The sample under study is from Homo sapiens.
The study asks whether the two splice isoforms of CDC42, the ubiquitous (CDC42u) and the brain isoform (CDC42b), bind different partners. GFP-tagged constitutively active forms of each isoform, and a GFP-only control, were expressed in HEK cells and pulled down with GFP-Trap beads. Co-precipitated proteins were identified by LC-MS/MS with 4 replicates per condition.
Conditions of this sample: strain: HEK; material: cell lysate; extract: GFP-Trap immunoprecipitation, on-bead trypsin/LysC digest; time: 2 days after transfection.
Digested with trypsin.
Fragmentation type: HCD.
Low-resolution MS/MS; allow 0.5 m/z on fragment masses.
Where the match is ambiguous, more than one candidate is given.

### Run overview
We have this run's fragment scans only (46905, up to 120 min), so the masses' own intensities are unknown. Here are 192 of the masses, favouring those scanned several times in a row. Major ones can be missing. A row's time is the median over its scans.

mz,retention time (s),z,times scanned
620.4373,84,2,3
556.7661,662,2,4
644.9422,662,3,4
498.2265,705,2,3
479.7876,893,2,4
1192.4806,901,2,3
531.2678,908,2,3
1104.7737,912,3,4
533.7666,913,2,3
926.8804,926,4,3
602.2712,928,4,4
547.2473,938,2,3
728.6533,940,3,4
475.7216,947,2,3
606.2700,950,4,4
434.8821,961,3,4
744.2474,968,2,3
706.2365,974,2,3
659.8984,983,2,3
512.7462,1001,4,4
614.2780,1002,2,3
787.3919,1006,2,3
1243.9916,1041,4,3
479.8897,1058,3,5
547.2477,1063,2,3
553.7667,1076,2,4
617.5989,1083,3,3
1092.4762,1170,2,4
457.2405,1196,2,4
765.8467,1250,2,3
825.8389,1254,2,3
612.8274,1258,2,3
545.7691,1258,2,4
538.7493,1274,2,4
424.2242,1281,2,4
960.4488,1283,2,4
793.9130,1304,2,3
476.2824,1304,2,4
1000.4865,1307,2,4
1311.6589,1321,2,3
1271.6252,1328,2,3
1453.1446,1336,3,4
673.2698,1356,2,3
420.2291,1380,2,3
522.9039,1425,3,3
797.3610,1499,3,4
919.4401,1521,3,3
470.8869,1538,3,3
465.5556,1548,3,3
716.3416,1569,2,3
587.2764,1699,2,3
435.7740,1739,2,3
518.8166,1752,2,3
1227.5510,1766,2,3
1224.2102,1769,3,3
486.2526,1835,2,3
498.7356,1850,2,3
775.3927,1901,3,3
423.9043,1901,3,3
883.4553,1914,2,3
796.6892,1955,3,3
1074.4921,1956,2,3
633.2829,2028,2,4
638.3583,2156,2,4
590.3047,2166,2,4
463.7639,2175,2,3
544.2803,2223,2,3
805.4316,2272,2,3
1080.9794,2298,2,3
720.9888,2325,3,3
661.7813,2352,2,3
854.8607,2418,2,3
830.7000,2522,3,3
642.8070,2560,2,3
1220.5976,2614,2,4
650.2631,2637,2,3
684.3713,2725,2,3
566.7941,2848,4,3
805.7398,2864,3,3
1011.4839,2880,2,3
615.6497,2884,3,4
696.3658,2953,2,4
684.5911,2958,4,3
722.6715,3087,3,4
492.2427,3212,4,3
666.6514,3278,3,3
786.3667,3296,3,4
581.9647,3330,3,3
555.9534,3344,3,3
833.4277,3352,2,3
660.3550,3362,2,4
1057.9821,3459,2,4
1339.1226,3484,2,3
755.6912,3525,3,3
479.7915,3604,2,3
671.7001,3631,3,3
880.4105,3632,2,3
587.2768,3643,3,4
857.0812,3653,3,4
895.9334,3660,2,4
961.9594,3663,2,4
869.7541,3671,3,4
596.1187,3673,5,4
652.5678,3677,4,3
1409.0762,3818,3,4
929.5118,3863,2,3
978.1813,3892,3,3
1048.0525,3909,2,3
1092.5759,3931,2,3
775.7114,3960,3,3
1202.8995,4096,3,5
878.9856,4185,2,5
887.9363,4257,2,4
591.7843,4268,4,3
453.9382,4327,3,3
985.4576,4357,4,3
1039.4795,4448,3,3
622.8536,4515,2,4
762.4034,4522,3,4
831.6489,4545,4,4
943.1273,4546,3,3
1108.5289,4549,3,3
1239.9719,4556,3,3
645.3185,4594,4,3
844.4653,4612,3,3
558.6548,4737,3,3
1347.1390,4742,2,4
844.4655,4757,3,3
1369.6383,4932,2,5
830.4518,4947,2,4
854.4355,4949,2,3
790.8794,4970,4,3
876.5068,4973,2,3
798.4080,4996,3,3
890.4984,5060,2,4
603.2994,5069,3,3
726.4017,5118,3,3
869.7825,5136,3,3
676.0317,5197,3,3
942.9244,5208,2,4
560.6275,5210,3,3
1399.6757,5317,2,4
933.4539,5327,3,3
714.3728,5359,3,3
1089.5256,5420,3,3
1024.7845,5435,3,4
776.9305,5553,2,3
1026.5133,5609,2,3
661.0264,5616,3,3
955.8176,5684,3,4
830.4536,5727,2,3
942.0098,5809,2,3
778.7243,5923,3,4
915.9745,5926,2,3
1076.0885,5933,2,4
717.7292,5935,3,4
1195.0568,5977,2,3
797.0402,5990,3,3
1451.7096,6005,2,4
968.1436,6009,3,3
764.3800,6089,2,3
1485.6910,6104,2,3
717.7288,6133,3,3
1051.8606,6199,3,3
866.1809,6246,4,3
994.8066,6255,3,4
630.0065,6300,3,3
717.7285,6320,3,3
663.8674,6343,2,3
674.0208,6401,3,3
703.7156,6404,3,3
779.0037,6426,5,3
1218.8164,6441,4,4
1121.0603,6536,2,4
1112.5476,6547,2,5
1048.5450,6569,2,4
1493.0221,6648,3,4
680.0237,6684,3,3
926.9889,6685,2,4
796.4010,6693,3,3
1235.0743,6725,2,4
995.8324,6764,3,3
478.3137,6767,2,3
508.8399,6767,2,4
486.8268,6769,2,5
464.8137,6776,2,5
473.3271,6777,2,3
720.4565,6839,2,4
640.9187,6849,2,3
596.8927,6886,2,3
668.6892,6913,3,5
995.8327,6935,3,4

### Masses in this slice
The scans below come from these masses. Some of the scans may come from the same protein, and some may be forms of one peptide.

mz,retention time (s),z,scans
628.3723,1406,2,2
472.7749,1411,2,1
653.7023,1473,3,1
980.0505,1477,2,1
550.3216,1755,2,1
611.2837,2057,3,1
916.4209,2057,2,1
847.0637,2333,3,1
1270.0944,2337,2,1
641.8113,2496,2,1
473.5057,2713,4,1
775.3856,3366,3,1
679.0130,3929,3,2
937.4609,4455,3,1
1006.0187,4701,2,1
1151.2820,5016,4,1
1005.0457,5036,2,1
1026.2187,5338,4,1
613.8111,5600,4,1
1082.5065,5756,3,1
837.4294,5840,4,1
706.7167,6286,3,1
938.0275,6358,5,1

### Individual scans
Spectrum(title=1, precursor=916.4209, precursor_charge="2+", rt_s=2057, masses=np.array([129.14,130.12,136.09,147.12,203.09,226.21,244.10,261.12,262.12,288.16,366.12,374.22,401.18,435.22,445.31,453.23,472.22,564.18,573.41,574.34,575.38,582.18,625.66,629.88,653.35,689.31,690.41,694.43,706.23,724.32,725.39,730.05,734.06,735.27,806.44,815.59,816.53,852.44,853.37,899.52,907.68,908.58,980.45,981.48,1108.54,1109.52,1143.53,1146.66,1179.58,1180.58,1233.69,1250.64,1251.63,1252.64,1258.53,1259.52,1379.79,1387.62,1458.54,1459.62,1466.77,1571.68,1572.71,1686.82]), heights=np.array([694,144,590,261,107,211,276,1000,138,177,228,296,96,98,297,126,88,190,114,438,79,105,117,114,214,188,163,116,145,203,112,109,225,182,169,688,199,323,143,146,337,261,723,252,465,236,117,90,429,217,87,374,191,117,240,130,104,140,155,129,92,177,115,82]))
Matched peaks: {"y(1)+ +K": 147.12, "y(2)+ +N": 261.12, "y(3)+ +L": 374.22, "y(4)+ +A": 445.31, "y(5)+ +E": 574.34, "y(6)+ +D": 689.31, "y(7)+ +Y": 852.44, "y(8)+ +Q": 980.45, "y(9)+ +K": 1108.54, "y(10)+ +A": 1179.58, "y(11)+ +A": 1250.64, "y(12)+ +E": 1379.79, "y(13)+ +S": 1466.77, "y(13)++": 734.06, "y(14)++ +Y": 815.59, "b(2)+ +SD": 203.09, "b(3)+ +Y": 366.12, "b(4)+ +S": 453.23, "b(5)+ +E": 582.18, "b(6)+ +A": 653.35, "b(7)+ +A": 724.32, "b(10)+ +KQY": 1143.53, "b(11)+ +D": 1258.53, "b(11)++": 629.88, "b(12)+ +E": 1387.62, "b(12)++": 694.43, "b(13)+ +A": 1458.54, "b(13)++": 730.05, "b(14)+ +L": 1571.68, "y(1)-H2O+": 129.14, "y(2)-NH3+": 244.10, "y(11)-NH3+": 1233.69, "y(14)-H2O++": 806.44, "b(4)-H2O+": 435.22, "b(5)-H2O+": 564.18, "b(7)-H2O+": 706.23, "prec-H2O++": 907.68, "Y immonium": 136.09, "y(5)+ M+1": 575.38, "b(7)+ M+1": 725.39, "y(7)+ M+1": 853.37, "y(8)+ M+1": 981.48, "y(9)+ M+1": 1109.52, "y(10)+ M+1": 1180.58, "y(11)+ M+1": 1251.63, "b(11)+ M+1": 1259.52, "b(13)+ M+1": 1459.62, "b(14)+ M+1": 1572.71}
Rank 1: SDYSEAAKQYDEALNK
P(correct): 99%
From: DNA-dependent protein kinase catalytic subunit (PRKDC, P78527)

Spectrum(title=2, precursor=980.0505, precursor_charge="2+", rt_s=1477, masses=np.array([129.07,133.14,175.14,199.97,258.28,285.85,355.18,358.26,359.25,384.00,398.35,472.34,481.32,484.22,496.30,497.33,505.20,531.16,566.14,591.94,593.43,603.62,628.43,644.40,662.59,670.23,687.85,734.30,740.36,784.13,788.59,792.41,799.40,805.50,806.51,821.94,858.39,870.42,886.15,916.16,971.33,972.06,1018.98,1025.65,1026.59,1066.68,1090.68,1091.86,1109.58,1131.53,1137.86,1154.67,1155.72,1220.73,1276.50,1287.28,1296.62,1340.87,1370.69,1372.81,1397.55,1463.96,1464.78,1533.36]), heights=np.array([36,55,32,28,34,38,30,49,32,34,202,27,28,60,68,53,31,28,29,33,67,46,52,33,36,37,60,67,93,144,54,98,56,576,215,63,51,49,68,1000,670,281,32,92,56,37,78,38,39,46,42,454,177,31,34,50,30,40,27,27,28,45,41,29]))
Matched peaks: {"y(3)+ +LVK": 359.25, "y(6)+ +HPF": 740.36, "y(8)+ +RE": 1025.65, "y(9)+ +E": 1154.67, "b(4)+": 496.30, "b(7)+ +GHD": 805.50, "b(9)+ +ER": 1090.68, "y(1)-H2O+": 129.07, "b(7)-NH3+": 788.59, "a(6)+": 662.59, "b(13)-NH3++ or b(13)-H2O++": 792.41, "prec-H2O++": 971.33, "b(7)+ M+1": 806.51, "y(8)+ M+1": 1026.59, "b(9)+ M+1": 1091.86, "y(9)+ M+1": 1155.72}
Rank 1: IIIRGHDEREHPFLVK
P(correct): 90%
From: DNA-dependent protein kinase catalytic subunit (PRKDC, P78527)

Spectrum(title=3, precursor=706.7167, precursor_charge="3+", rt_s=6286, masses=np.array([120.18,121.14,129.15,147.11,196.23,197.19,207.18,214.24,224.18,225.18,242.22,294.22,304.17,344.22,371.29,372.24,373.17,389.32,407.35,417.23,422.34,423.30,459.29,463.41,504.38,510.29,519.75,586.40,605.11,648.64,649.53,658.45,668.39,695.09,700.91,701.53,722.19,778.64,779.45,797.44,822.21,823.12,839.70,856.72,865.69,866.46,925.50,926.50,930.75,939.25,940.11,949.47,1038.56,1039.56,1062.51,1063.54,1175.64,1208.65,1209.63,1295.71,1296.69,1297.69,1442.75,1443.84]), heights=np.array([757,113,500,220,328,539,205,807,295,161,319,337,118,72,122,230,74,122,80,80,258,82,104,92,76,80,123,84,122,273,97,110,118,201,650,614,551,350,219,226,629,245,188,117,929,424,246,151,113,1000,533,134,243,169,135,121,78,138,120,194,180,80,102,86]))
Matched peaks: {"y(1)+ +K": 147.11, "y(2)+ +F": 294.22, "y(3)+ +K": 422.34, "y(5)+ +MD": 668.39, "y(6)+ +E": 797.44, "y(7)+ +K": 925.50, "y(7)++": 463.41, "y(8)+ +L": 1038.56, "y(10)+ +GI": 1208.65, "y(10)++": 605.11, "y(11)+ +S": 1295.71, "y(11)++": 648.64, "y(12)+ +F": 1442.75, "y(12)++": 722.19, "y(13)++ +L": 778.64, "y(14)++ +S": 822.21, "y(15)++ +S": 865.69, "y(16)++ +F": 939.25, "b(2)+ +QL": 242.22, "b(3)+ +F": 389.32, "y(1)-H2O+": 129.15, "y(15)-H2O++": 856.72, "b(2)-H2O+": 224.18, "b(3)-H2O+": 371.29, "b(3)-NH3+": 372.24, "b(4)-NH3+": 459.29, "b(9)-H2O+": 949.47, "b(11)-H2O+": 1175.64, "a(2)+": 214.24, "y(8)++ or y(13)+++": 519.75, "prec-H2O+++": 700.91, "F immonium": 120.18, "b(3)-NH3+ M+1": 373.17, "y(3)+ M+1": 423.30, "y(7)+ M+1": 926.50, "y(8)+ M+1": 1039.56, "y(10)+ M+1": 1209.63, "y(11)+ M+1": 1296.69, "y(12)+ M+1": 1443.84}
Rank 1: QLFSSLFSGILKEMDKFK
P(correct): 99%
From: DNA-dependent protein kinase catalytic subunit (PRKDC, P78527)

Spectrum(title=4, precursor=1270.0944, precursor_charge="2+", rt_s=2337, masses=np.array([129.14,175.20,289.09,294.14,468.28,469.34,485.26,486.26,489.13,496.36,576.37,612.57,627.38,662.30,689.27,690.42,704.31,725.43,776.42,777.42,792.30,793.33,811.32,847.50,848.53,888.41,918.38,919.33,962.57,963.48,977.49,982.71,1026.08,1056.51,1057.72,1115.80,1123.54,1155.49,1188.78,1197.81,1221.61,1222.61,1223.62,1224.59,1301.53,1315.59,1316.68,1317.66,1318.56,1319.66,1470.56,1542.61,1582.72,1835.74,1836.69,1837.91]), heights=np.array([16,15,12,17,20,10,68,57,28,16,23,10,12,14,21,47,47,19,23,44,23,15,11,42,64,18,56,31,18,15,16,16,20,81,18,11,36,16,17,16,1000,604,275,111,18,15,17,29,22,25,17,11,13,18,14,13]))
Matched peaks: {"y(2)+ +FK": 294.14, "y(16)++": 918.38, "b(4)+": 489.13, "b(5)+ +S": 576.37, "b(6)+ +K": 704.31, "b(20)++": 1123.54}
Rank 1: MNKDSKPPGNLKECSPWMSDFK
P(correct): 90%
From: DNA-dependent protein kinase catalytic subunit (PRKDC, P78527)

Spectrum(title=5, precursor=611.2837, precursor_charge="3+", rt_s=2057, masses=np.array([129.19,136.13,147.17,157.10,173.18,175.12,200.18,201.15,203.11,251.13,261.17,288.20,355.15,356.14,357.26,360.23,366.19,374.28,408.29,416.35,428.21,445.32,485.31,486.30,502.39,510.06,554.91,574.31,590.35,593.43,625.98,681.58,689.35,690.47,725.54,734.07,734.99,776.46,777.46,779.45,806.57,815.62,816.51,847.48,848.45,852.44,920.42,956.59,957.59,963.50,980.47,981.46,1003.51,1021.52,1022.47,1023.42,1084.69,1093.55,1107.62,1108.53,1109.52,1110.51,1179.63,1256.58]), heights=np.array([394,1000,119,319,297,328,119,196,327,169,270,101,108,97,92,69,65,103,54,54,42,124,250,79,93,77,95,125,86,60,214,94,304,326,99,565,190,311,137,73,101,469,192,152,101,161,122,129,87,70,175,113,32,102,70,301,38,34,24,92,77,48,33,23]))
The same neutral mass as scan 1, at another charge and at about the same time. Recurring here: that scan's y(3)+, y(4)+, y(5)+, y(6)+, y(9)+, y(10)+, y(13)++ and y(14)++.
Matched peaks: {"y(1)+ +K": 147.17, "y(2)+ +N": 261.17, "y(3)+ +L": 374.28, "y(4)+ +A": 445.32, "y(5)+ +E": 574.31, "y(6)+ +D": 689.35, "y(9)+ +KQY": 1108.53, "y(9)++": 554.91, "y(10)+ +A": 1179.63, "y(10)++": 590.35, "y(11)++ +A": 625.98, "y(12)++ +E": 690.47, "y(13)++ +S": 734.07, "y(14)++ +Y": 815.62, "b(2)+ +SD": 203.11, "b(3)+ +Y": 366.19, "y(1)-H2O+": 129.19, "y(4)-NH3+": 428.21, "y(12)-H2O++": 681.58, "y(14)-H2O++": 806.57, "a(2)+": 175.12, "y(7)+ or b(8)+": 852.44, "y(8)+ or b(9)+": 980.47, "Y immonium": 136.13, "y(9)+ M+1": 1109.52}
Rank 1: SDYSEAAKQYDEALNK
P(correct): 99%
From: DNA-dependent protein kinase catalytic subunit (PRKDC, P78527)

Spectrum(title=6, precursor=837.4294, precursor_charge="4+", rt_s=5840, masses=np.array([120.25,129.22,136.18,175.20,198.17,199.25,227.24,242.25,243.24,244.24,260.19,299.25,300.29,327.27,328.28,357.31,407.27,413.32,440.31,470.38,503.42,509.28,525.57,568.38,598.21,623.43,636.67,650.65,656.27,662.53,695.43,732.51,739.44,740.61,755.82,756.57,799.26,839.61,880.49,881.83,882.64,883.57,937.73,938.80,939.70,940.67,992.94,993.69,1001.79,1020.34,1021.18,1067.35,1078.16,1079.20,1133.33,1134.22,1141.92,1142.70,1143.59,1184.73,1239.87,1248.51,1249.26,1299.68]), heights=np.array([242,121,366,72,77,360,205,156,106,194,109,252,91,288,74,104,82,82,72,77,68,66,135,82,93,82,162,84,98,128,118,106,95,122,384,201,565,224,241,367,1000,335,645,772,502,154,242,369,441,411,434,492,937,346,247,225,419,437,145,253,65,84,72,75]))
Matched peaks: {"y(6)+": 732.51, "y(10)++": 598.21, "y(14)++": 799.26, "y(15)++ +Y": 880.49, "y(16)++ +N": 937.73, "y(17)++ +Q": 1001.79, "y(21)++": 1248.51, "b(2)+ +YY": 327.27, "b(3)+ +I": 440.31, "b(4)+ +Q": 568.38, "b(6)+ +NG": 739.44, "y(1)-H2O+": 129.22, "a(2)+": 299.25, "y(18)++ or b(9)+": 1067.35, "F immonium": 120.25, "Y immonium": 136.18}
Rank 1: YYIQNGIQSFMQNYSSIDVLLHQSRLTK
P(correct): 99%
From: DNA-dependent protein kinase catalytic subunit (PRKDC, P78527)

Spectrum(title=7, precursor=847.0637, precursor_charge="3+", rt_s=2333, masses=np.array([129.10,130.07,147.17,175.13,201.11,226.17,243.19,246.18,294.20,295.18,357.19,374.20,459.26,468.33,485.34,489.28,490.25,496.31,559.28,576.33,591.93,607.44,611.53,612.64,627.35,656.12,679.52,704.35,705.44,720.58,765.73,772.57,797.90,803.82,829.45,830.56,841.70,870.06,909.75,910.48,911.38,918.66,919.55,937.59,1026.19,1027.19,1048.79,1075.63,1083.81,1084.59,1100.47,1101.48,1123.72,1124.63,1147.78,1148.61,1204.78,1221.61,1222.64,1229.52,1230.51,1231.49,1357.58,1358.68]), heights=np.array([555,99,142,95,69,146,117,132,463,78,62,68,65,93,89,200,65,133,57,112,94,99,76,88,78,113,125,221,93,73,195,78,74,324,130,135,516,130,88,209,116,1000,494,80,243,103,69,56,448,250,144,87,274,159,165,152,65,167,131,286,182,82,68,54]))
Same neutral mass as scan 4, in a different charge state and at about the same time. Shared peaks include scan 4's b(4)+, b(5)+, b(6)+, b(20)++, y(2)+ and y(16)++.
Matched peaks: {"y(1)+ +K": 147.17, "y(2)+ +F": 294.20, "y(4)+ +SD": 496.31, "y(5)+ +M": 627.35, "y(7)+ +PW": 910.48, "y(9)+ +CS": 1100.47, "y(10)+ +E": 1229.52, "y(11)+ +K": 1357.58, "y(11)++": 679.52, "y(15)++": 870.06, "y(16)++ +P": 918.66, "y(16)+++": 612.64, "y(18)++ +SK": 1026.19, "y(19)++ +D": 1083.81, "y(20)++ +K": 1147.78, "y(20)+++": 765.73, "y(21)++ +N": 1204.78, "y(21)+++": 803.82, "b(2)+ +MN": 246.18, "b(3)+ +K": 374.20, "b(4)+ +D": 489.28, "b(5)+ +S": 576.33, "b(6)+ +K": 704.35, "b(11)++": 591.93, "b(12)++ +K": 656.12, "b(13)++ +E": 720.58, "b(20)++": 1123.72, "y(1)-H2O+": 129.10, "b(3)-NH3+": 357.19, "b(5)-NH3+": 559.28, "b(9)-H2O+": 937.59, "b(4)+ M+1": 490.25, "b(6)+ M+1": 705.44, "y(7)+ M+1": 911.38, "y(9)+ M+1": 1101.48, "y(10)+ M+1": 1230.51, "y(11)+ M+1": 1358.68}
Rank 1: MNKDSKPPGNLKECSPWMSDFK
P(correct): 90%
From: DNA-dependent protein kinase catalytic subunit (PRKDC, P78527)

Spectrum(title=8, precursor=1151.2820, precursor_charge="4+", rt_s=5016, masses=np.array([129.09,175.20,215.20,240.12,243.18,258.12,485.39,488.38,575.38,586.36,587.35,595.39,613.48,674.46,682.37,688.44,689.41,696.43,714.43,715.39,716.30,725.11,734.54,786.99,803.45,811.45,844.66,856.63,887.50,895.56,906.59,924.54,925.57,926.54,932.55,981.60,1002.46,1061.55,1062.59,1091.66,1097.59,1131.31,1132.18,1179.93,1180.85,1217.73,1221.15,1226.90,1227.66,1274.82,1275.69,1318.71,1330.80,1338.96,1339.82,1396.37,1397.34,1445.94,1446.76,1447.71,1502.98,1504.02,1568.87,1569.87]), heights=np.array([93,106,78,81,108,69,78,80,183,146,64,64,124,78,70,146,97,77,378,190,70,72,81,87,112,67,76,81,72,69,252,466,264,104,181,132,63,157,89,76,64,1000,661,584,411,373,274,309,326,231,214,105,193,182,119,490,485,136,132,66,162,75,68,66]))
Matched peaks: {"y(1)+ +R": 175.20, "y(4)+ +SLI": 488.38, "y(5)+ +S": 575.38, "y(6)+ +I": 688.44, "y(7)+ +D": 803.45, "y(8)+ +E": 932.55, "y(9)+ +E": 1061.55, "y(11)+ +EQ": 1318.71, "y(21)++": 1217.73, "y(23)++ +QD": 1338.96, "y(24)++ +D": 1396.37, "y(25)++ +V": 1445.94, "y(26)++ +N": 1502.98, "y(26)+++": 1002.46, "y(27)++ +M": 1568.87, "y(32)+++": 1226.90, "b(2)+ +IE": 243.18, "b(5)+ +EKL": 613.48, "b(6)+ +T": 714.43, "b(7)+ +P": 811.45, "b(8)+ +L": 924.54, "b(15)++": 856.63, "b(6)-H2O+": 696.43, "b(8)-H2O+": 906.59, "a(2)+": 215.20, "y(35)+++ or y(23)-NH3++": 1330.80, "b(6)+ M+1": 715.39, "b(8)+ M+1": 925.57, "y(9)+ M+1": 1062.59}
Rank 1: IEEKLTPLPEDNSMNVDQDGDPSDRMEVQ[Deamidated]EQEEDISSLIR
P(correct): 45%
Next best: IEEKLTPLPEDNSMNVDQ[Deamidated]DGDPSDRMEVQEQEEDISSLIR - 15%; IEEKLTPLPEDNSMNVDQDGDPSDRMEVQEQ[Deamidated]EEDISSLIR - 5%
The site of the modification is ambiguous.
From: DNA-dependent protein kinase catalytic subunit (PRKDC, P78527), if the peptide is right

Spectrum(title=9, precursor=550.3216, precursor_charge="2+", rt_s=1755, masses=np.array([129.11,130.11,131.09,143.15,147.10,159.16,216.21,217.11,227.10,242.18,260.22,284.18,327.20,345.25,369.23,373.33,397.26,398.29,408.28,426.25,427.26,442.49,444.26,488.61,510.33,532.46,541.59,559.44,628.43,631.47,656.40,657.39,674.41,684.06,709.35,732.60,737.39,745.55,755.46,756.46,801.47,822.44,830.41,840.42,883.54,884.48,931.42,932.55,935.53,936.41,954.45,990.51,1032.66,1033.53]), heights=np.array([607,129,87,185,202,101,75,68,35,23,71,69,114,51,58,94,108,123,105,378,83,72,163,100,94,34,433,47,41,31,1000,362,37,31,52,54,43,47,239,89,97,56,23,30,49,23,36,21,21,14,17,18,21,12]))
Matched peaks: {"y(1)+ +K": 147.10, "y(2)+ +L": 260.22, "y(3)+ +L": 373.33, "y(5)+ +AD": 559.44, "y(6)+ +P": 656.40, "y(7)+ +V": 755.46, "y(8)+ +K": 883.54, "y(8)++": 442.49, "b(2)+ +ES": 217.11, "b(3)+ +K": 345.25, "b(4)+ +V": 444.26, "b(8)+": 840.42, "y(1)-H2O+": 129.11, "y(2)-H2O+": 242.18, "y(7)-H2O+": 737.39, "b(3)-H2O+": 327.20, "b(4)-H2O+": 426.25, "b(7)-H2O+": 709.35, "b(8)-H2O+": 822.44, "b(9)-H2O+": 935.53, "prec-H2O++": 541.59, "y(6)+ M+1": 657.39, "y(7)+ M+1": 756.46, "y(8)+ M+1": 884.48, "b(9)-H2O+ M+1": 936.41}
Rank 1: ESKVPADLLK
P(correct): 99%
From: DNA-dependent protein kinase catalytic subunit (PRKDC, P78527)

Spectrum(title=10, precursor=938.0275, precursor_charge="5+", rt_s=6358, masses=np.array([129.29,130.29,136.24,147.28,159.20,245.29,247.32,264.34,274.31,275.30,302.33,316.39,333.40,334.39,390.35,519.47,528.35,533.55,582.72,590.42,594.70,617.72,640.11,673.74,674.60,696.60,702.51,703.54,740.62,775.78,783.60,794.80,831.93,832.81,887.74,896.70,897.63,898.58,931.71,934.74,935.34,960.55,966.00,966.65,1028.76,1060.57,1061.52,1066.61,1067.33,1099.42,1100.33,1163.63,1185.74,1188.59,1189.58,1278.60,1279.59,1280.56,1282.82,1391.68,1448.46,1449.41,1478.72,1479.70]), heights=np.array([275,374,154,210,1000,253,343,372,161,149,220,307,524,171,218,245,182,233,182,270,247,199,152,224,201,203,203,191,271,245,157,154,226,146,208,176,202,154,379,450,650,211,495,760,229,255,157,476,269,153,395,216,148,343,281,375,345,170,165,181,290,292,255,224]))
Matched peaks: {"y(1)+ +K": 147.28, "y(2)+ +W": 333.40, "y(4)+ +AE": 533.55, "y(6)+ +HL": 783.60, "y(7)+ +N": 897.63, "y(8)+ +Y": 1060.57, "y(9)+ +C": 1163.63, "y(10)+ +D": 1278.60, "y(10)++": 640.11, "y(12)+ +SL": 1478.72, "y(27)+++": 1066.61, "b(10)-NH3+": 1188.59, "a(2)+": 264.34, "b(11)++ or y(11)++": 696.60, "b(14)++ or y(14)++": 831.93, "b(15)++ or y(15)++": 896.70, "y(24)+++ or b(24)+++": 966.00, "y(28)+++ or b(28)+++": 1099.42, "y(11)+ or b(11)+": 1391.68, "y(24)++ or b(24)++": 1448.46, "prec-H2O^5": 934.74, "Y immonium": 136.24, "W immonium": 159.20, "y(8)+ M+1": 1061.52, "b(10)-NH3+ M+1": 1189.58, "y(10)+ M+1": 1279.59, "y(12)+ M+1": 1479.70}
Rank 1: QYDEALNKQDWVDGEPTEAEKDFWELASLDCYNHLAEWK
P(correct): 90%
From: DNA-dependent protein kinase catalytic subunit (PRKDC, P78527)

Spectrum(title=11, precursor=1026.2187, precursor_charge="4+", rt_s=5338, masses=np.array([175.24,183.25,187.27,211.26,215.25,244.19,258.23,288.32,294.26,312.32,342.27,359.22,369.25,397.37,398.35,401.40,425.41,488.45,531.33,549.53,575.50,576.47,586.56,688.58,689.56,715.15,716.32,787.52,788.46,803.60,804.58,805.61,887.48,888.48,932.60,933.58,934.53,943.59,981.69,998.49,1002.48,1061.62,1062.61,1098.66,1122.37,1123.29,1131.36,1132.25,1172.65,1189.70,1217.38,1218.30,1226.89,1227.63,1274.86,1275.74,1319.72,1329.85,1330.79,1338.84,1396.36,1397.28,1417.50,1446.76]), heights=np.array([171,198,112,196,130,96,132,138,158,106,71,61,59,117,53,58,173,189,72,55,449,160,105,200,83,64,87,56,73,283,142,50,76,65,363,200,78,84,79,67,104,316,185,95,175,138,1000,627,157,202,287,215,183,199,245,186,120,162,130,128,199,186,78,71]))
Matched peaks: {"y(1)+ +R": 175.24, "y(2)+ +I": 288.32, "y(3)+ +L": 401.40, "y(4)+ +S": 488.45, "y(5)+ +S": 575.50, "y(6)+ +I": 688.58, "y(7)+ +D": 803.60, "y(8)+ +E": 932.60, "y(9)+ +E": 1061.62, "y(9)++": 531.33, "y(10)+ +Q": 1189.70, "y(12)+ +QE": 1446.76, "y(16)++": 981.69, "y(19)++ +PSD": 1131.36, "y(21)++ +GD": 1217.38, "y(22)++ +D": 1274.86, "y(23)++ +Q": 1338.84, "y(24)++ +D": 1396.36, "y(26)+++ +NV": 1002.48, "y(32)+++": 1226.89, "b(2)+ +LT": 215.25, "b(3)+ +P": 312.32, "b(4)+ +L": 425.41, "b(10)+": 1098.66, "y(10)-NH3+": 1172.65, "y(19)-H2O++": 1122.37, "y(23)-H2O++": 1329.85, "b(3)-H2O+": 294.26, "b(24)-H2O++": 1319.72, "a(2)+": 187.27, "a(4)+": 397.37, "y(5)+ M+1": 576.47, "y(6)+ M+1": 689.56, "y(7)+ M+1": 804.58, "y(8)+ M+1": 933.58, "y(9)+ M+1": 1062.61}
Rank 1: LTPLPEDNSMNVDQDGDPSDRMEVQEQEEDISSLIR
P(correct): 99%
From: DNA-dependent protein kinase catalytic subunit (PRKDC, P78527)

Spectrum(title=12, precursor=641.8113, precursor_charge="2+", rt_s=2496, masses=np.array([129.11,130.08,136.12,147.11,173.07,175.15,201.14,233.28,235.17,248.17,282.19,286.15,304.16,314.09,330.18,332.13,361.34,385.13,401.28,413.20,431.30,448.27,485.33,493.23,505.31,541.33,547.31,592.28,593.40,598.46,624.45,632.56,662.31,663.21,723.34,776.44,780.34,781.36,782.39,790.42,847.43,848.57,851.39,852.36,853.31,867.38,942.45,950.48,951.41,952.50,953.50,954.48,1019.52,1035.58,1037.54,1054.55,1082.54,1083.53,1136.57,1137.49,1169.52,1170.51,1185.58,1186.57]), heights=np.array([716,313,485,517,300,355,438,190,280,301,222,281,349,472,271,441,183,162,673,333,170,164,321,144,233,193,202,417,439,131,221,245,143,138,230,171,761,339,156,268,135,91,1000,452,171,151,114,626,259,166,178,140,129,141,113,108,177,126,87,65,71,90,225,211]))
Matched peaks: {"y(1)+ +K": 147.11, "y(2)+ +T": 248.17, "y(3)+ +L": 361.34, "y(4)+ +W": 547.31, "y(5)+ +D": 662.31, "y(6)+ +K": 790.42, "y(7)+ +Y": 953.50, "y(8)+ +E": 1082.54, "y(9)+ +C": 1185.58, "y(9)++": 593.40, "b(2)+ +PC": 201.14, "b(3)+ +E": 330.18, "b(4)+ +Y": 493.23, "b(8)+": 1035.58, "b(9)+ +T": 1136.57, "y(1)-H2O+": 129.11, "a(2)+": 173.07, "Y immonium": 136.12, "y(8)+ M+1": 1083.53, "b(9)+ M+1": 1137.49, "y(9)+ M+1": 1186.57}
Rank 1: PCEYKDWLTK
P(correct): 90%
From: DNA-dependent protein kinase catalytic subunit (PRKDC, P78527)

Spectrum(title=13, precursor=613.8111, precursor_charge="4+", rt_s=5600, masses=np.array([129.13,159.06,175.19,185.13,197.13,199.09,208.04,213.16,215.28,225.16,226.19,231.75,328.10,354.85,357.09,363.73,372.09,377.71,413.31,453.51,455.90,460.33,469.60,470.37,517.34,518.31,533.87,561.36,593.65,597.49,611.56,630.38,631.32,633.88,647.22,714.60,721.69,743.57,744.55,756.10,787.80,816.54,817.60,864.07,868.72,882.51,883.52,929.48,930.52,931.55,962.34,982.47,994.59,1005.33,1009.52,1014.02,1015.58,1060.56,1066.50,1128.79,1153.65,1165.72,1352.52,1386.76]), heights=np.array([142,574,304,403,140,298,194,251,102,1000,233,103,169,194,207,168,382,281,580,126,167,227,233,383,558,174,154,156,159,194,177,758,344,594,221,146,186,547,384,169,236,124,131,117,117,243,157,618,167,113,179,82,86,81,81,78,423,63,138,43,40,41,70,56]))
Matched peaks: {"y(1)+ +R": 175.19, "y(4)+ +IGD": 460.33, "y(5)+ +G": 517.34, "y(6)+ +L": 630.38, "y(7)+ +I": 743.57, "y(8)+ +W": 929.48, "y(9)+ +H": 1066.50, "y(9)++": 533.87, "y(10)+ +S": 1153.65, "y(11)++ +I": 633.88, "y(17)++": 962.34, "b(2)+ +SH": 225.16, "b(7)++": 377.71, "b(8)++ +A": 413.31, "b(11)++ +LIC[+31.9898]": 593.65, "b(13)+ +IS": 1386.76, "a(2)+": 197.13, "b(3)+ or y(7)++": 372.09, "W immonium": 159.06, "y(5)+ M+1": 518.31, "y(6)+ M+1": 631.32, "y(8)+ M+1": 930.52}
Rank 1: SHFASSHALIC[+31.9898]ISHWILGIGDR
P(correct): 40%
From: DNA-dependent protein kinase catalytic subunit (PRKDC, P78527), if the peptide is right

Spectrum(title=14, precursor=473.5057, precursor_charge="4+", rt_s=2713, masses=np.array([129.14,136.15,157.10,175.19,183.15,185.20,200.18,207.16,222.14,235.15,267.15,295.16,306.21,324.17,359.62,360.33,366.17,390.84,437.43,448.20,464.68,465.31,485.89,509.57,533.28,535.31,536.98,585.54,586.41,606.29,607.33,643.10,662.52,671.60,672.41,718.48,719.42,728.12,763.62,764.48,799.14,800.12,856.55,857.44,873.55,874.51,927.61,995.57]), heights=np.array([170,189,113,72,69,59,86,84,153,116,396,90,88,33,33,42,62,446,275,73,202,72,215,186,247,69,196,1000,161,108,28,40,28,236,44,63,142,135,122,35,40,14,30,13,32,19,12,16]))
Matched peaks: {"y(1)+ +R": 175.19, "y(5)+": 606.29, "y(6)+ +L": 719.42, "y(6)++": 360.33, "y(8)+ +PG": 873.55, "y(10)++ +KA": 536.98, "y(11)++ +P": 585.54, "y(11)+++": 390.84, "y(12)++ +D": 643.10, "y(13)++ +G": 671.60, "y(13)+++": 448.20, "y(14)++ +L": 728.12, "y(14)+++": 485.89, "y(15)++ +A": 763.62, "y(16)++ +A": 799.14, "b(2)+ +MY": 295.16, "b(3)+ +A": 366.17, "y(1)-H2O+": 157.10, "y(8)-NH3+": 856.55, "y(13)-H2O++": 662.52, "b(9)-H2O++": 465.31, "a(2)+": 267.15, "y(8)++ or b(4)+": 437.43, "y(15)+++ or b(10)++": 509.57, "y(16)+++ or b(5)-NH3+": 533.28, "Y immonium": 136.15, "y(8)-NH3+ M+1": 857.44, "y(8)+ M+1": 874.51}
Rank 1: MYAALGDPKAPGLGAFRR
P(correct): 99%
From: DNA-dependent protein kinase catalytic subunit (PRKDC, P78527)

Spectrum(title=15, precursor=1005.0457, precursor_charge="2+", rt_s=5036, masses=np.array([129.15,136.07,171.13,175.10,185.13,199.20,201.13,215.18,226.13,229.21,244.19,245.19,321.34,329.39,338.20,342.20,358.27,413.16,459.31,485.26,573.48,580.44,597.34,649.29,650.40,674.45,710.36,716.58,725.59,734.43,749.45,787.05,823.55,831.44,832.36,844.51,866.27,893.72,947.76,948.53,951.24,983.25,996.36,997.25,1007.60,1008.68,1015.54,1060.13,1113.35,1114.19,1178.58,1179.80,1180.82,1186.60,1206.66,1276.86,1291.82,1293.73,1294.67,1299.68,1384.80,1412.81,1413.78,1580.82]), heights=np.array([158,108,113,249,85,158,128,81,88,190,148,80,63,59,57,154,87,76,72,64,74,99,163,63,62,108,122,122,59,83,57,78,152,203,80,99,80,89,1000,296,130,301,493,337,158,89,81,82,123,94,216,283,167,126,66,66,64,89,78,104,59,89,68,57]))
Matched peaks: {"y(1)+ +R": 175.10, "y(2)+ +Y": 338.20, "y(5)+ +GTT": 597.34, "y(6)+ +L": 710.36, "y(7)+ +L": 823.55, "y(10)+ +QNI": 1178.58, "y(11)+ +D": 1293.73, "y(12)++ +R": 725.59, "y(16)++": 947.76, "b(2)+ +N[Deamidated]I": 229.21, "b(3)+ +L": 342.20, "b(4)+ +A": 413.16, "b(7)+ +FRD": 831.44, "b(10)+ +QNI": 1186.60, "b(11)+ +L": 1299.68, "b(12)+ +L": 1412.81, "a(2)+": 201.13, "a(12)+": 1384.80, "y(12)-H2O++ or b(6)+": 716.58, "prec-H2O++": 996.36, "Y immonium": 136.07, "b(7)+ M+1": 832.36, "y(11)+ M+1": 1294.67, "b(12)+ M+1": 1413.78}
Rank 1: N[Deamidated]ILAFRDQNILLGTTYR
P(correct): 99%
From: DNA-dependent protein kinase catalytic subunit (PRKDC, P78527)

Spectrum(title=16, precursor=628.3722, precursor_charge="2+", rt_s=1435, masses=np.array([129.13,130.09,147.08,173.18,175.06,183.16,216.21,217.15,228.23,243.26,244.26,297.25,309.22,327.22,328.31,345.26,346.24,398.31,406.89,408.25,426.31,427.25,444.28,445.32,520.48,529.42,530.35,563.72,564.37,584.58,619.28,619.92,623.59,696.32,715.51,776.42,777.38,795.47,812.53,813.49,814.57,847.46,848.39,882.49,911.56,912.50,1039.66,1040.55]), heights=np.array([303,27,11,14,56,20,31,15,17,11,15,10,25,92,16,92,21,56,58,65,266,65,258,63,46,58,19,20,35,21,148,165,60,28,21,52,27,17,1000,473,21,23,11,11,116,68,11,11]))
Relative to scan 9, this peptide measures about 156.10 Da heavier. The peaks in common include that scan's b(3)+ and b(4)+. Shifted by that mass, divided by the ion's charge: that scan's y(3)+ to 529.42 (y(4)+ here), y(5)+ to 715.51 (y(6)+ here), y(6)+ to 812.53 (y(7)+ here), y(7)+ to 911.56 (y(8)+ here), y(8)++ to 520.48 (y(9)++ here).
Matched peaks: {"y(1)+ +R": 175.06, "y(4)+ +LLK": 529.42, "y(6)+ +AD": 715.51, "y(7)+ +P": 812.53, "y(7)++": 406.89, "y(8)+ +V": 911.56, "y(9)++ +K": 520.48, "b(3)+ +ESK": 345.26, "b(4)+ +V": 444.28, "y(3)-H2O+": 398.31, "b(3)-H2O+": 327.22, "b(4)-H2O+": 426.31, "prec-H2O++": 619.28, "b(4)+ M+1": 445.32, "y(4)+ M+1": 530.35, "y(7)+ M+1": 813.49, "y(8)+ M+1": 912.50}
Rank 1: ESKVPADLLKR
P(correct): 99%
From: DNA-dependent protein kinase catalytic subunit (PRKDC, P78527)

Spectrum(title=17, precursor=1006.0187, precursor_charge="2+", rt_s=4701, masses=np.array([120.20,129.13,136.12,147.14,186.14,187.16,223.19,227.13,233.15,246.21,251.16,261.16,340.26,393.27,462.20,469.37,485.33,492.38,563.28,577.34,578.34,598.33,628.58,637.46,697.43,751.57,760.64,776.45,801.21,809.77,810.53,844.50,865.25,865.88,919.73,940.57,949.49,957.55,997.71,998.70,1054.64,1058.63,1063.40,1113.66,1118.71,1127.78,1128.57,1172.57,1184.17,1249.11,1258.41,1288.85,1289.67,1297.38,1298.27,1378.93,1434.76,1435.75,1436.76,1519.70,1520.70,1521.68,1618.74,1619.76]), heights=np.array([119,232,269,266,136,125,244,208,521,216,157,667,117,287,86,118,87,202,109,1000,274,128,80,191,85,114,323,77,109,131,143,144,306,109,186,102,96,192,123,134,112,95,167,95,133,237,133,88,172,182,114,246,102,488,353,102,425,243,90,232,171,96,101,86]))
Matched peaks: {"y(1)+ +K": 147.14, "y(2)+ +V": 246.21, "y(3)+ +F": 393.27, "y(4)+ +V": 492.38, "y(9)+": 1054.64, "y(13)+": 1434.76, "b(4)+": 462.20, "b(5)+ +D": 577.34, "b(8)+ +PGL": 844.50, "b(9)+ +L": 957.55, "b(10)+ +T": 1058.63, "b(11)+ +N": 1172.57, "b(12)++ +T": 637.46, "b(14)+ +MD": 1519.70, "b(14)++": 760.64, "b(15)+ +V": 1618.74, "y(1)-H2O+": 129.13, "b(9)-NH3+": 940.57, "F immonium": 120.20, "b(5)+ M+1": 578.34, "y(13)+ M+1": 1435.75, "b(14)+ M+1": 1520.70, "b(15)+ M+1": 1619.76}
Rank 1: AFRSDPGLLTNTMDVFVK
P(correct): 99%
From: DNA-dependent protein kinase catalytic subunit (PRKDC, P78527)

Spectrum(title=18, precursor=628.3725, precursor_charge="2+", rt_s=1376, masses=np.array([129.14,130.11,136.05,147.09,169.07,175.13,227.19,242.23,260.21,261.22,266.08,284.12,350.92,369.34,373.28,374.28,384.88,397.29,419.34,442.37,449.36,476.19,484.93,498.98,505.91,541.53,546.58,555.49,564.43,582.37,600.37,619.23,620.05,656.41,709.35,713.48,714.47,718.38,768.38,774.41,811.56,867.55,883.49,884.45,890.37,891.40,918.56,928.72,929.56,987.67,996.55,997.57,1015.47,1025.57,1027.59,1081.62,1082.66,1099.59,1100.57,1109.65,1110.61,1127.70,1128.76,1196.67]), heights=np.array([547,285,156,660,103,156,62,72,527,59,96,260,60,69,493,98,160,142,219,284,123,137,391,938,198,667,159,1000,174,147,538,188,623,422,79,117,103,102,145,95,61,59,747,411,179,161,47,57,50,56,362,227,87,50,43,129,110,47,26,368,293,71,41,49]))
Compared with scan 9, this peptide measures about 156.10 Da heavier. The peaks in common include scan 9's y(1)+, y(2)+, y(3)+ and y(6)+. Moved by the same mass: scan 9's b(4)+ to 600.37 (b(5)+ here), b(8)+ to 996.55 (b(9)+ here).
Matched peaks: {"y(1)+ +K": 147.09, "y(2)+ +L": 260.21, "y(3)+ +L": 373.28, "y(6)+ +PAD": 656.41, "y(10)+": 1099.59, "b(5)+": 600.37, "b(7)+ +PA": 768.38, "b(7)++": 384.88, "b(9)+ +DL": 996.55, "b(9)++": 498.98, "b(10)+ +L": 1109.65, "b(10)++": 555.49, "y(2)-H2O+": 242.23, "y(7)-H2O++": 369.34, "b(5)-H2O+": 582.37, "a(1)+": 129.14, "y(8)++ or b(8)++": 442.37, "y(8)+ or b(8)+": 883.49, "y(10)-H2O+ or a(10)+": 1081.62, "prec-H2O++": 619.23, "y(3)+ M+1": 374.28, "b(9)+ M+1": 997.57, "y(10)+ M+1": 1100.57, "b(10)+ M+1": 1110.61}
Rank 1: RESKVPADLLK
P(correct): 99%
From: DNA-dependent protein kinase catalytic subunit (PRKDC, P78527)

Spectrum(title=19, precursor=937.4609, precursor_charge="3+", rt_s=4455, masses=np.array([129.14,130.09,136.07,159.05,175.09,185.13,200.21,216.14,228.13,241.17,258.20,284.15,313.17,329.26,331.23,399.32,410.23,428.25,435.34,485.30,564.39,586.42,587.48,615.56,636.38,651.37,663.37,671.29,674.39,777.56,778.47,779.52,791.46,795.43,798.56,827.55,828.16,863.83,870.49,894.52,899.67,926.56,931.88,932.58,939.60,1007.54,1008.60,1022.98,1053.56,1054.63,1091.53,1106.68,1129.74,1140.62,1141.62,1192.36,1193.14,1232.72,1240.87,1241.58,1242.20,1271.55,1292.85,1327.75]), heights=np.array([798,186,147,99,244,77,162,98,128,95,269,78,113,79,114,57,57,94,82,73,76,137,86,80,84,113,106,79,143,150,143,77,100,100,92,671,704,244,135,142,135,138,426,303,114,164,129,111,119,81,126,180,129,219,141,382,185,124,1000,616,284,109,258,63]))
Matched peaks: {"y(1)+ +R": 175.09, "y(3)+ +FL": 435.34, "y(4)+ +E": 564.39, "y(5)+ +V": 663.37, "y(6)+ +K": 791.46, "y(8)+ +DF": 1053.56, "y(9)+ +S": 1140.62, "y(10)+ +M": 1271.55, "y(10)++": 636.38, "y(20)++": 1192.36, "y(20)+++": 795.43, "y(21)++ +P": 1240.87, "b(3)+ +DSK": 331.23, "b(4)+ +P": 428.25, "b(2)-H2O+": 185.13, "b(3)-H2O+": 313.17, "b(4)-H2O+": 410.23, "b(16)-H2O++ or y(22)+++": 870.49, "prec-H2O+++": 931.88, "W immonium": 159.05, "y(8)+ M+1": 1054.63, "y(9)+ M+1": 1141.62}
Rank 1: DSKPPGNLKECSPWMSDFKVEFLR
P(correct): 90%
From: DNA-dependent protein kinase catalytic subunit (PRKDC, P78527)

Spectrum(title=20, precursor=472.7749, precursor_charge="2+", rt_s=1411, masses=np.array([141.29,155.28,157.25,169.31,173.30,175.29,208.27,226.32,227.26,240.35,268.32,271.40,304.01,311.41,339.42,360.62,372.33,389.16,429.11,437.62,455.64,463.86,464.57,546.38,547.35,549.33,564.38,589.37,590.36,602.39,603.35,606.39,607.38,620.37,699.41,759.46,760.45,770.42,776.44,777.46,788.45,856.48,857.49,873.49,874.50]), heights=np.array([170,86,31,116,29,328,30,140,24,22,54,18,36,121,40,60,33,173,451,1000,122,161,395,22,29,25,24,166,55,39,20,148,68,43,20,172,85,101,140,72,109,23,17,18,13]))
Matched peaks: {"y(1)+ +R": 175.29, "y(4)+ +AFR": 549.33, "y(5)+ +G": 606.39, "y(5)++": 304.01, "y(7)+ +GL": 776.44, "y(7)++": 389.16, "y(8)++ +P": 437.62, "b(2)+ +AP": 169.31, "b(3)+ +G": 226.32, "b(4)+ +L": 339.42, "b(8)+": 770.42, "y(1)-H2O+": 157.25, "y(5)-NH3+": 589.37, "y(7)-NH3+": 759.46, "y(8)-NH3+": 856.48, "b(3)-H2O+": 208.27, "a(2)+": 141.29, "prec-H2O++": 463.86, "y(5)-NH3+ M+1": 590.36, "y(5)+ M+1": 607.38, "y(7)-NH3+ M+1": 760.45, "y(7)+ M+1": 777.46}
Rank 1: APGLGAFRR
P(correct): 99%
From: DNA-dependent protein kinase catalytic subunit (PRKDC, P78527)

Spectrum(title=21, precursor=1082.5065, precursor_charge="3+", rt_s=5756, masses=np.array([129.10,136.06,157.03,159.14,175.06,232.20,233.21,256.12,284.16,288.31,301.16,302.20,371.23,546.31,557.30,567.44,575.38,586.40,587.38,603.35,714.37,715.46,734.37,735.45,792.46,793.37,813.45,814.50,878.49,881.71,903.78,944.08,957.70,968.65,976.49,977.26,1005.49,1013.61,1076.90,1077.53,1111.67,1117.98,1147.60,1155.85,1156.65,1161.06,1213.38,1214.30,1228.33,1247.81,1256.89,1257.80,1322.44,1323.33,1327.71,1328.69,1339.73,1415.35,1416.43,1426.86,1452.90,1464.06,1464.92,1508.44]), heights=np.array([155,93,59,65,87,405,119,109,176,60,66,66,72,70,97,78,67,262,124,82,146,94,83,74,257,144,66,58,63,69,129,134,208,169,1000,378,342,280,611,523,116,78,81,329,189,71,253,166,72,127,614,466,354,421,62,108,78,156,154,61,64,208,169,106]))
Matched peaks: {"y(1)+ +R": 175.06, "y(2)+ +G": 232.20, "y(4)++ +YD": 256.12, "y(7)+ +PGQ": 792.46, "y(10)+ +LEI": 1147.60, "y(15)++": 903.78, "y(16)++ +E": 968.65, "y(19)++ +FKV": 1155.85, "y(20)++ +D": 1213.38, "y(21)++ +S": 1256.89, "y(22)++ +M": 1322.44, "y(23)++ +W": 1415.35, "y(23)+++": 944.08, "y(24)++ +P": 1464.06, "b(6)+": 734.37, "y(1)-H2O+": 157.03, "y(21)-H2O++": 1247.81, "a(5)+": 575.38, "b(5)+ or y(15)+++": 603.35, "y(24)+++ or b(16)-H2O++": 976.49, "y(25)+++ or b(25)+++": 1005.49, "prec-H2O+++": 1076.90, "Y immonium": 136.06, "W immonium": 159.14, "y(7)+ M+1": 793.37}
Rank 1: ECSPWMSDFKVEFLRNELEIPGQYDGR
P(correct): 90%
From: DNA-dependent protein kinase catalytic subunit (PRKDC, P78527)

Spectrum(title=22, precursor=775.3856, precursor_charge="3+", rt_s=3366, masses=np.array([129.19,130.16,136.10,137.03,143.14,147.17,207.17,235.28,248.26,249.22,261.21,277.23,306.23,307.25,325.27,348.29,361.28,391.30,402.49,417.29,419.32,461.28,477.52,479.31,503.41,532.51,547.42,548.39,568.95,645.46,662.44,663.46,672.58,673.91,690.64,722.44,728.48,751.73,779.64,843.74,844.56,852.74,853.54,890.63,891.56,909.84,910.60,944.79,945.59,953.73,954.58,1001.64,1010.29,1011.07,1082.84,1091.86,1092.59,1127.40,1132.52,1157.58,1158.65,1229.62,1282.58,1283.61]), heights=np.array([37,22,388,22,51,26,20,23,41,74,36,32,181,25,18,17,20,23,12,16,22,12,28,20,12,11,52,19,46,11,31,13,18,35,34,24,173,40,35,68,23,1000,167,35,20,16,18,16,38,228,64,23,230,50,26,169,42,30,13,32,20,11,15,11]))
Against scan 12, this peptide measures about 1041.53 Da heavier. Recurring here: scan 12's y(1)+, y(2)+, y(3)+, y(4)+ and y(5)+.
Matched peaks: {"y(1)+ +K": 147.17, "y(2)+ +T": 248.26, "y(3)+ +L": 361.28, "y(4)+ +W": 547.42, "y(5)+ +D": 662.44, "y(7)++ +YK": 477.52, "y(11)++": 690.64, "y(14)++ +PRA": 852.74, "y(17)++ +LSD": 1010.29, "y(18)++ +Y": 1091.86, "y(18)+++": 728.48, "y(19)++ +A": 1127.40, "b(2)+ +AA": 143.14, "b(3)+ +Y": 306.23, "b(4)+ +L": 419.32, "b(9)+": 945.59, "y(1)-H2O+": 129.19, "a(4)+": 391.30, "y(16)++ or y(7)+": 953.73, "Y immonium": 136.10, "y(4)+ M+1": 548.39, "y(5)+ M+1": 663.46}
Rank 1: AAYLSDPRAPPCEYKDWLTK
P(correct): 90%
From: DNA-dependent protein kinase catalytic subunit (PRKDC, P78527)

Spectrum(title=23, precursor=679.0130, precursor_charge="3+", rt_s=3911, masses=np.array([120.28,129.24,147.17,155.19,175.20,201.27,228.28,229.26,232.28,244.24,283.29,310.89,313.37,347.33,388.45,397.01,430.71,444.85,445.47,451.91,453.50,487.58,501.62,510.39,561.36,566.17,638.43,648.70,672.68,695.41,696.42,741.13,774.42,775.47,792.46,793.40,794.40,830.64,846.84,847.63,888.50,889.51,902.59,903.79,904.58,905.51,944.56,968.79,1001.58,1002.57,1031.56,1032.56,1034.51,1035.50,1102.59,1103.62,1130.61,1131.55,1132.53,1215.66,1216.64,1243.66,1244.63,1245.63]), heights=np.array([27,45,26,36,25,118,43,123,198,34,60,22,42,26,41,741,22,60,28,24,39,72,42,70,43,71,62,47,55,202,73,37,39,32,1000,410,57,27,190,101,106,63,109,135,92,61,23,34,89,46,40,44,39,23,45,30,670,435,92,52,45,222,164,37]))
Against scan 21, this peptide measures about 1210.48 Da lighter. Shared peaks include that scan's y(1)+, y(2)+, y(7)+, y(15)++ and y(16)++.
Matched peaks: {"y(1)+ +R": 175.20, "y(2)+ +G": 232.28, "y(3)+ +D": 347.33, "y(4)+ +Y": 510.39, "y(5)+ +Q": 638.43, "y(6)+ +G": 695.41, "y(7)+ +P": 792.46, "y(7)++": 397.01, "y(8)++ +I": 453.50, "y(9)+ +E": 1034.51, "y(14)++": 830.64, "y(15)++ +F": 903.79, "y(16)++ +E": 968.79, "b(2)+ +VE": 229.26, "b(7)+": 888.50, "b(8)+ +L": 1001.58, "b(8)++": 501.62, "b(9)+ +E": 1130.61, "b(10)+ +I": 1243.66, "b(15)++": 902.59, "a(2)+": 201.27, "F immonium": 120.28, "y(6)+ M+1": 696.42, "y(7)+ M+1": 793.40, "b(7)+ M+1": 889.51, "b(8)+ M+1": 1002.57, "y(9)+ M+1": 1035.50, "b(9)+ M+1": 1131.55, "b(10)+ M+1": 1244.63}
Rank 1: VEFLRNELEIPGQYDGR
P(correct): 99%
From: DNA-dependent protein kinase catalytic subunit (PRKDC, P78527)

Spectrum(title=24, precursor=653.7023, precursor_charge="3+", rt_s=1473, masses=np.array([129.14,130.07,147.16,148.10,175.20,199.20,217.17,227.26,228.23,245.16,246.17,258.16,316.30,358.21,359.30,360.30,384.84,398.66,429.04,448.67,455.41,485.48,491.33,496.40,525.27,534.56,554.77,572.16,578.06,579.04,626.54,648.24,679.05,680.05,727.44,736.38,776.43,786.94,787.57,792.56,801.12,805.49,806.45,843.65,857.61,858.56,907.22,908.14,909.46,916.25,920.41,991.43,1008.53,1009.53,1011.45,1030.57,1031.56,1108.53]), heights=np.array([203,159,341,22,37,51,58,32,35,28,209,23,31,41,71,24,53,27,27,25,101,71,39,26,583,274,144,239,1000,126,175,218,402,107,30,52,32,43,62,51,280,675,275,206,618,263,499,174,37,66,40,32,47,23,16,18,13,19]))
The same neutral mass as scan 2, at another charge and at about the same time. Recurring here: scan 2's b(4)+, b(7)+ and y(3)+.
Matched peaks: {"y(1)+ +K": 147.16, "y(2)+ +V": 246.17, "y(3)+ +L": 359.30, "y(9)++": 578.06, "b(2)+ +II": 227.26, "b(4)+ +IR": 496.40, "b(7)+ +GHD": 805.49, "b(11)++": 679.05, "b(12)++ +P": 727.44, "b(13)++ +F": 801.12, "b(13)+++": 534.56, "b(14)++ +L": 857.61, "b(14)+++": 572.16, "b(15)++ +V": 907.22, "y(1)-H2O+": 129.14, "y(2)-H2O+": 228.23, "y(10)-H2O++": 626.54, "b(7)-H2O+": 787.57, "a(2)+": 199.20, "y(3)+ M+1": 360.30, "b(7)+ M+1": 806.45}
Rank 1: IIIRGHDEREHPFLVK
P(correct): 99%
From: DNA-dependent protein kinase catalytic subunit (PRKDC, P78527)

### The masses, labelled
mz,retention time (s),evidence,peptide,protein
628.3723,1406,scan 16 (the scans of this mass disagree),ESKVPADLLKR,PRKDC
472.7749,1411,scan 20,APGLGAFRR,PRKDC
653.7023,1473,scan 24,IIIRGHDEREHPFLVK,PRKDC
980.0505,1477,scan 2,IIIRGHDEREHPFLVK,PRKDC
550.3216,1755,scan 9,ESKVPADLLK,PRKDC
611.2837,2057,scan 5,SDYSEAAKQYDEALNK,PRKDC
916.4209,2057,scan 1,SDYSEAAKQYDEALNK,PRKDC
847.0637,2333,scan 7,MNKDSKPPGNLKECSPWMSDFK,PRKDC
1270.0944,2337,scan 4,MNKDSKPPGNLKECSPWMSDFK,PRKDC
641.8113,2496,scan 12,PCEYKDWLTK,PRKDC
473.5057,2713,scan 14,MYAALGDPKAPGLGAFRR,PRKDC
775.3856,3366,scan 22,AAYLSDPRAPPCEYKDWLTK,PRKDC
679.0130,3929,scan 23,VEFLRNELEIPGQYDGR,PRKDC
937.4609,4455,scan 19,DSKPPGNLKECSPWMSDFKVEFLR,PRKDC
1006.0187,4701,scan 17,AFRSDPGLLTNTMDVFVK,PRKDC
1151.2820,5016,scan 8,IEEKLTPLPEDNSMNVDQDGDPSDRMEVQ[Deamidated]EQEEDISSLIR (only a guess),"PRKDC, if the peptide is right"
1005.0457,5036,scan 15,N[Deamidated]ILAFRDQNILLGTTYR,PRKDC
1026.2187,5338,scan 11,LTPLPEDNSMNVDQDGDPSDRMEVQEQEEDISSLIR,PRKDC
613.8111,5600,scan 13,SHFASSHALIC[+31.9898]ISHWILGIGDR (only a guess),"PRKDC, if the peptide is right"
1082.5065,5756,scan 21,ECSPWMSDFKVEFLRNELEIPGQYDGR,PRKDC
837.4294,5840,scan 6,YYIQNGIQSFMQNYSSIDVLLHQSRLTK,PRKDC
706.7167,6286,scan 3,QLFSSLFSGILKEMDKFK,PRKDC
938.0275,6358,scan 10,QYDEALNKQDWVDGEPTEAEKDFWELASLDCYNHLAEWK,PRKDC

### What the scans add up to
- Scans 1, 2, 3, 4, 5, 6, 7, 9, 10, 11, 12, 14, 15, 16, 17, 18, 19, 20, 21, 22, 23 and 24: 19 peptides of DNA-dependent protein kinase catalytic subunit (PRKDC, P78527). These scans cover residues 2807-2824, 2963-3009, 3101-3128, 3197-3232, 3319-3335, 3613-3630, 3670-3708, 3738-3753, 3826-3845, 3874-3885 and 3990-4007 of its 4128 residues. Scans 8 and 13 may belong here too.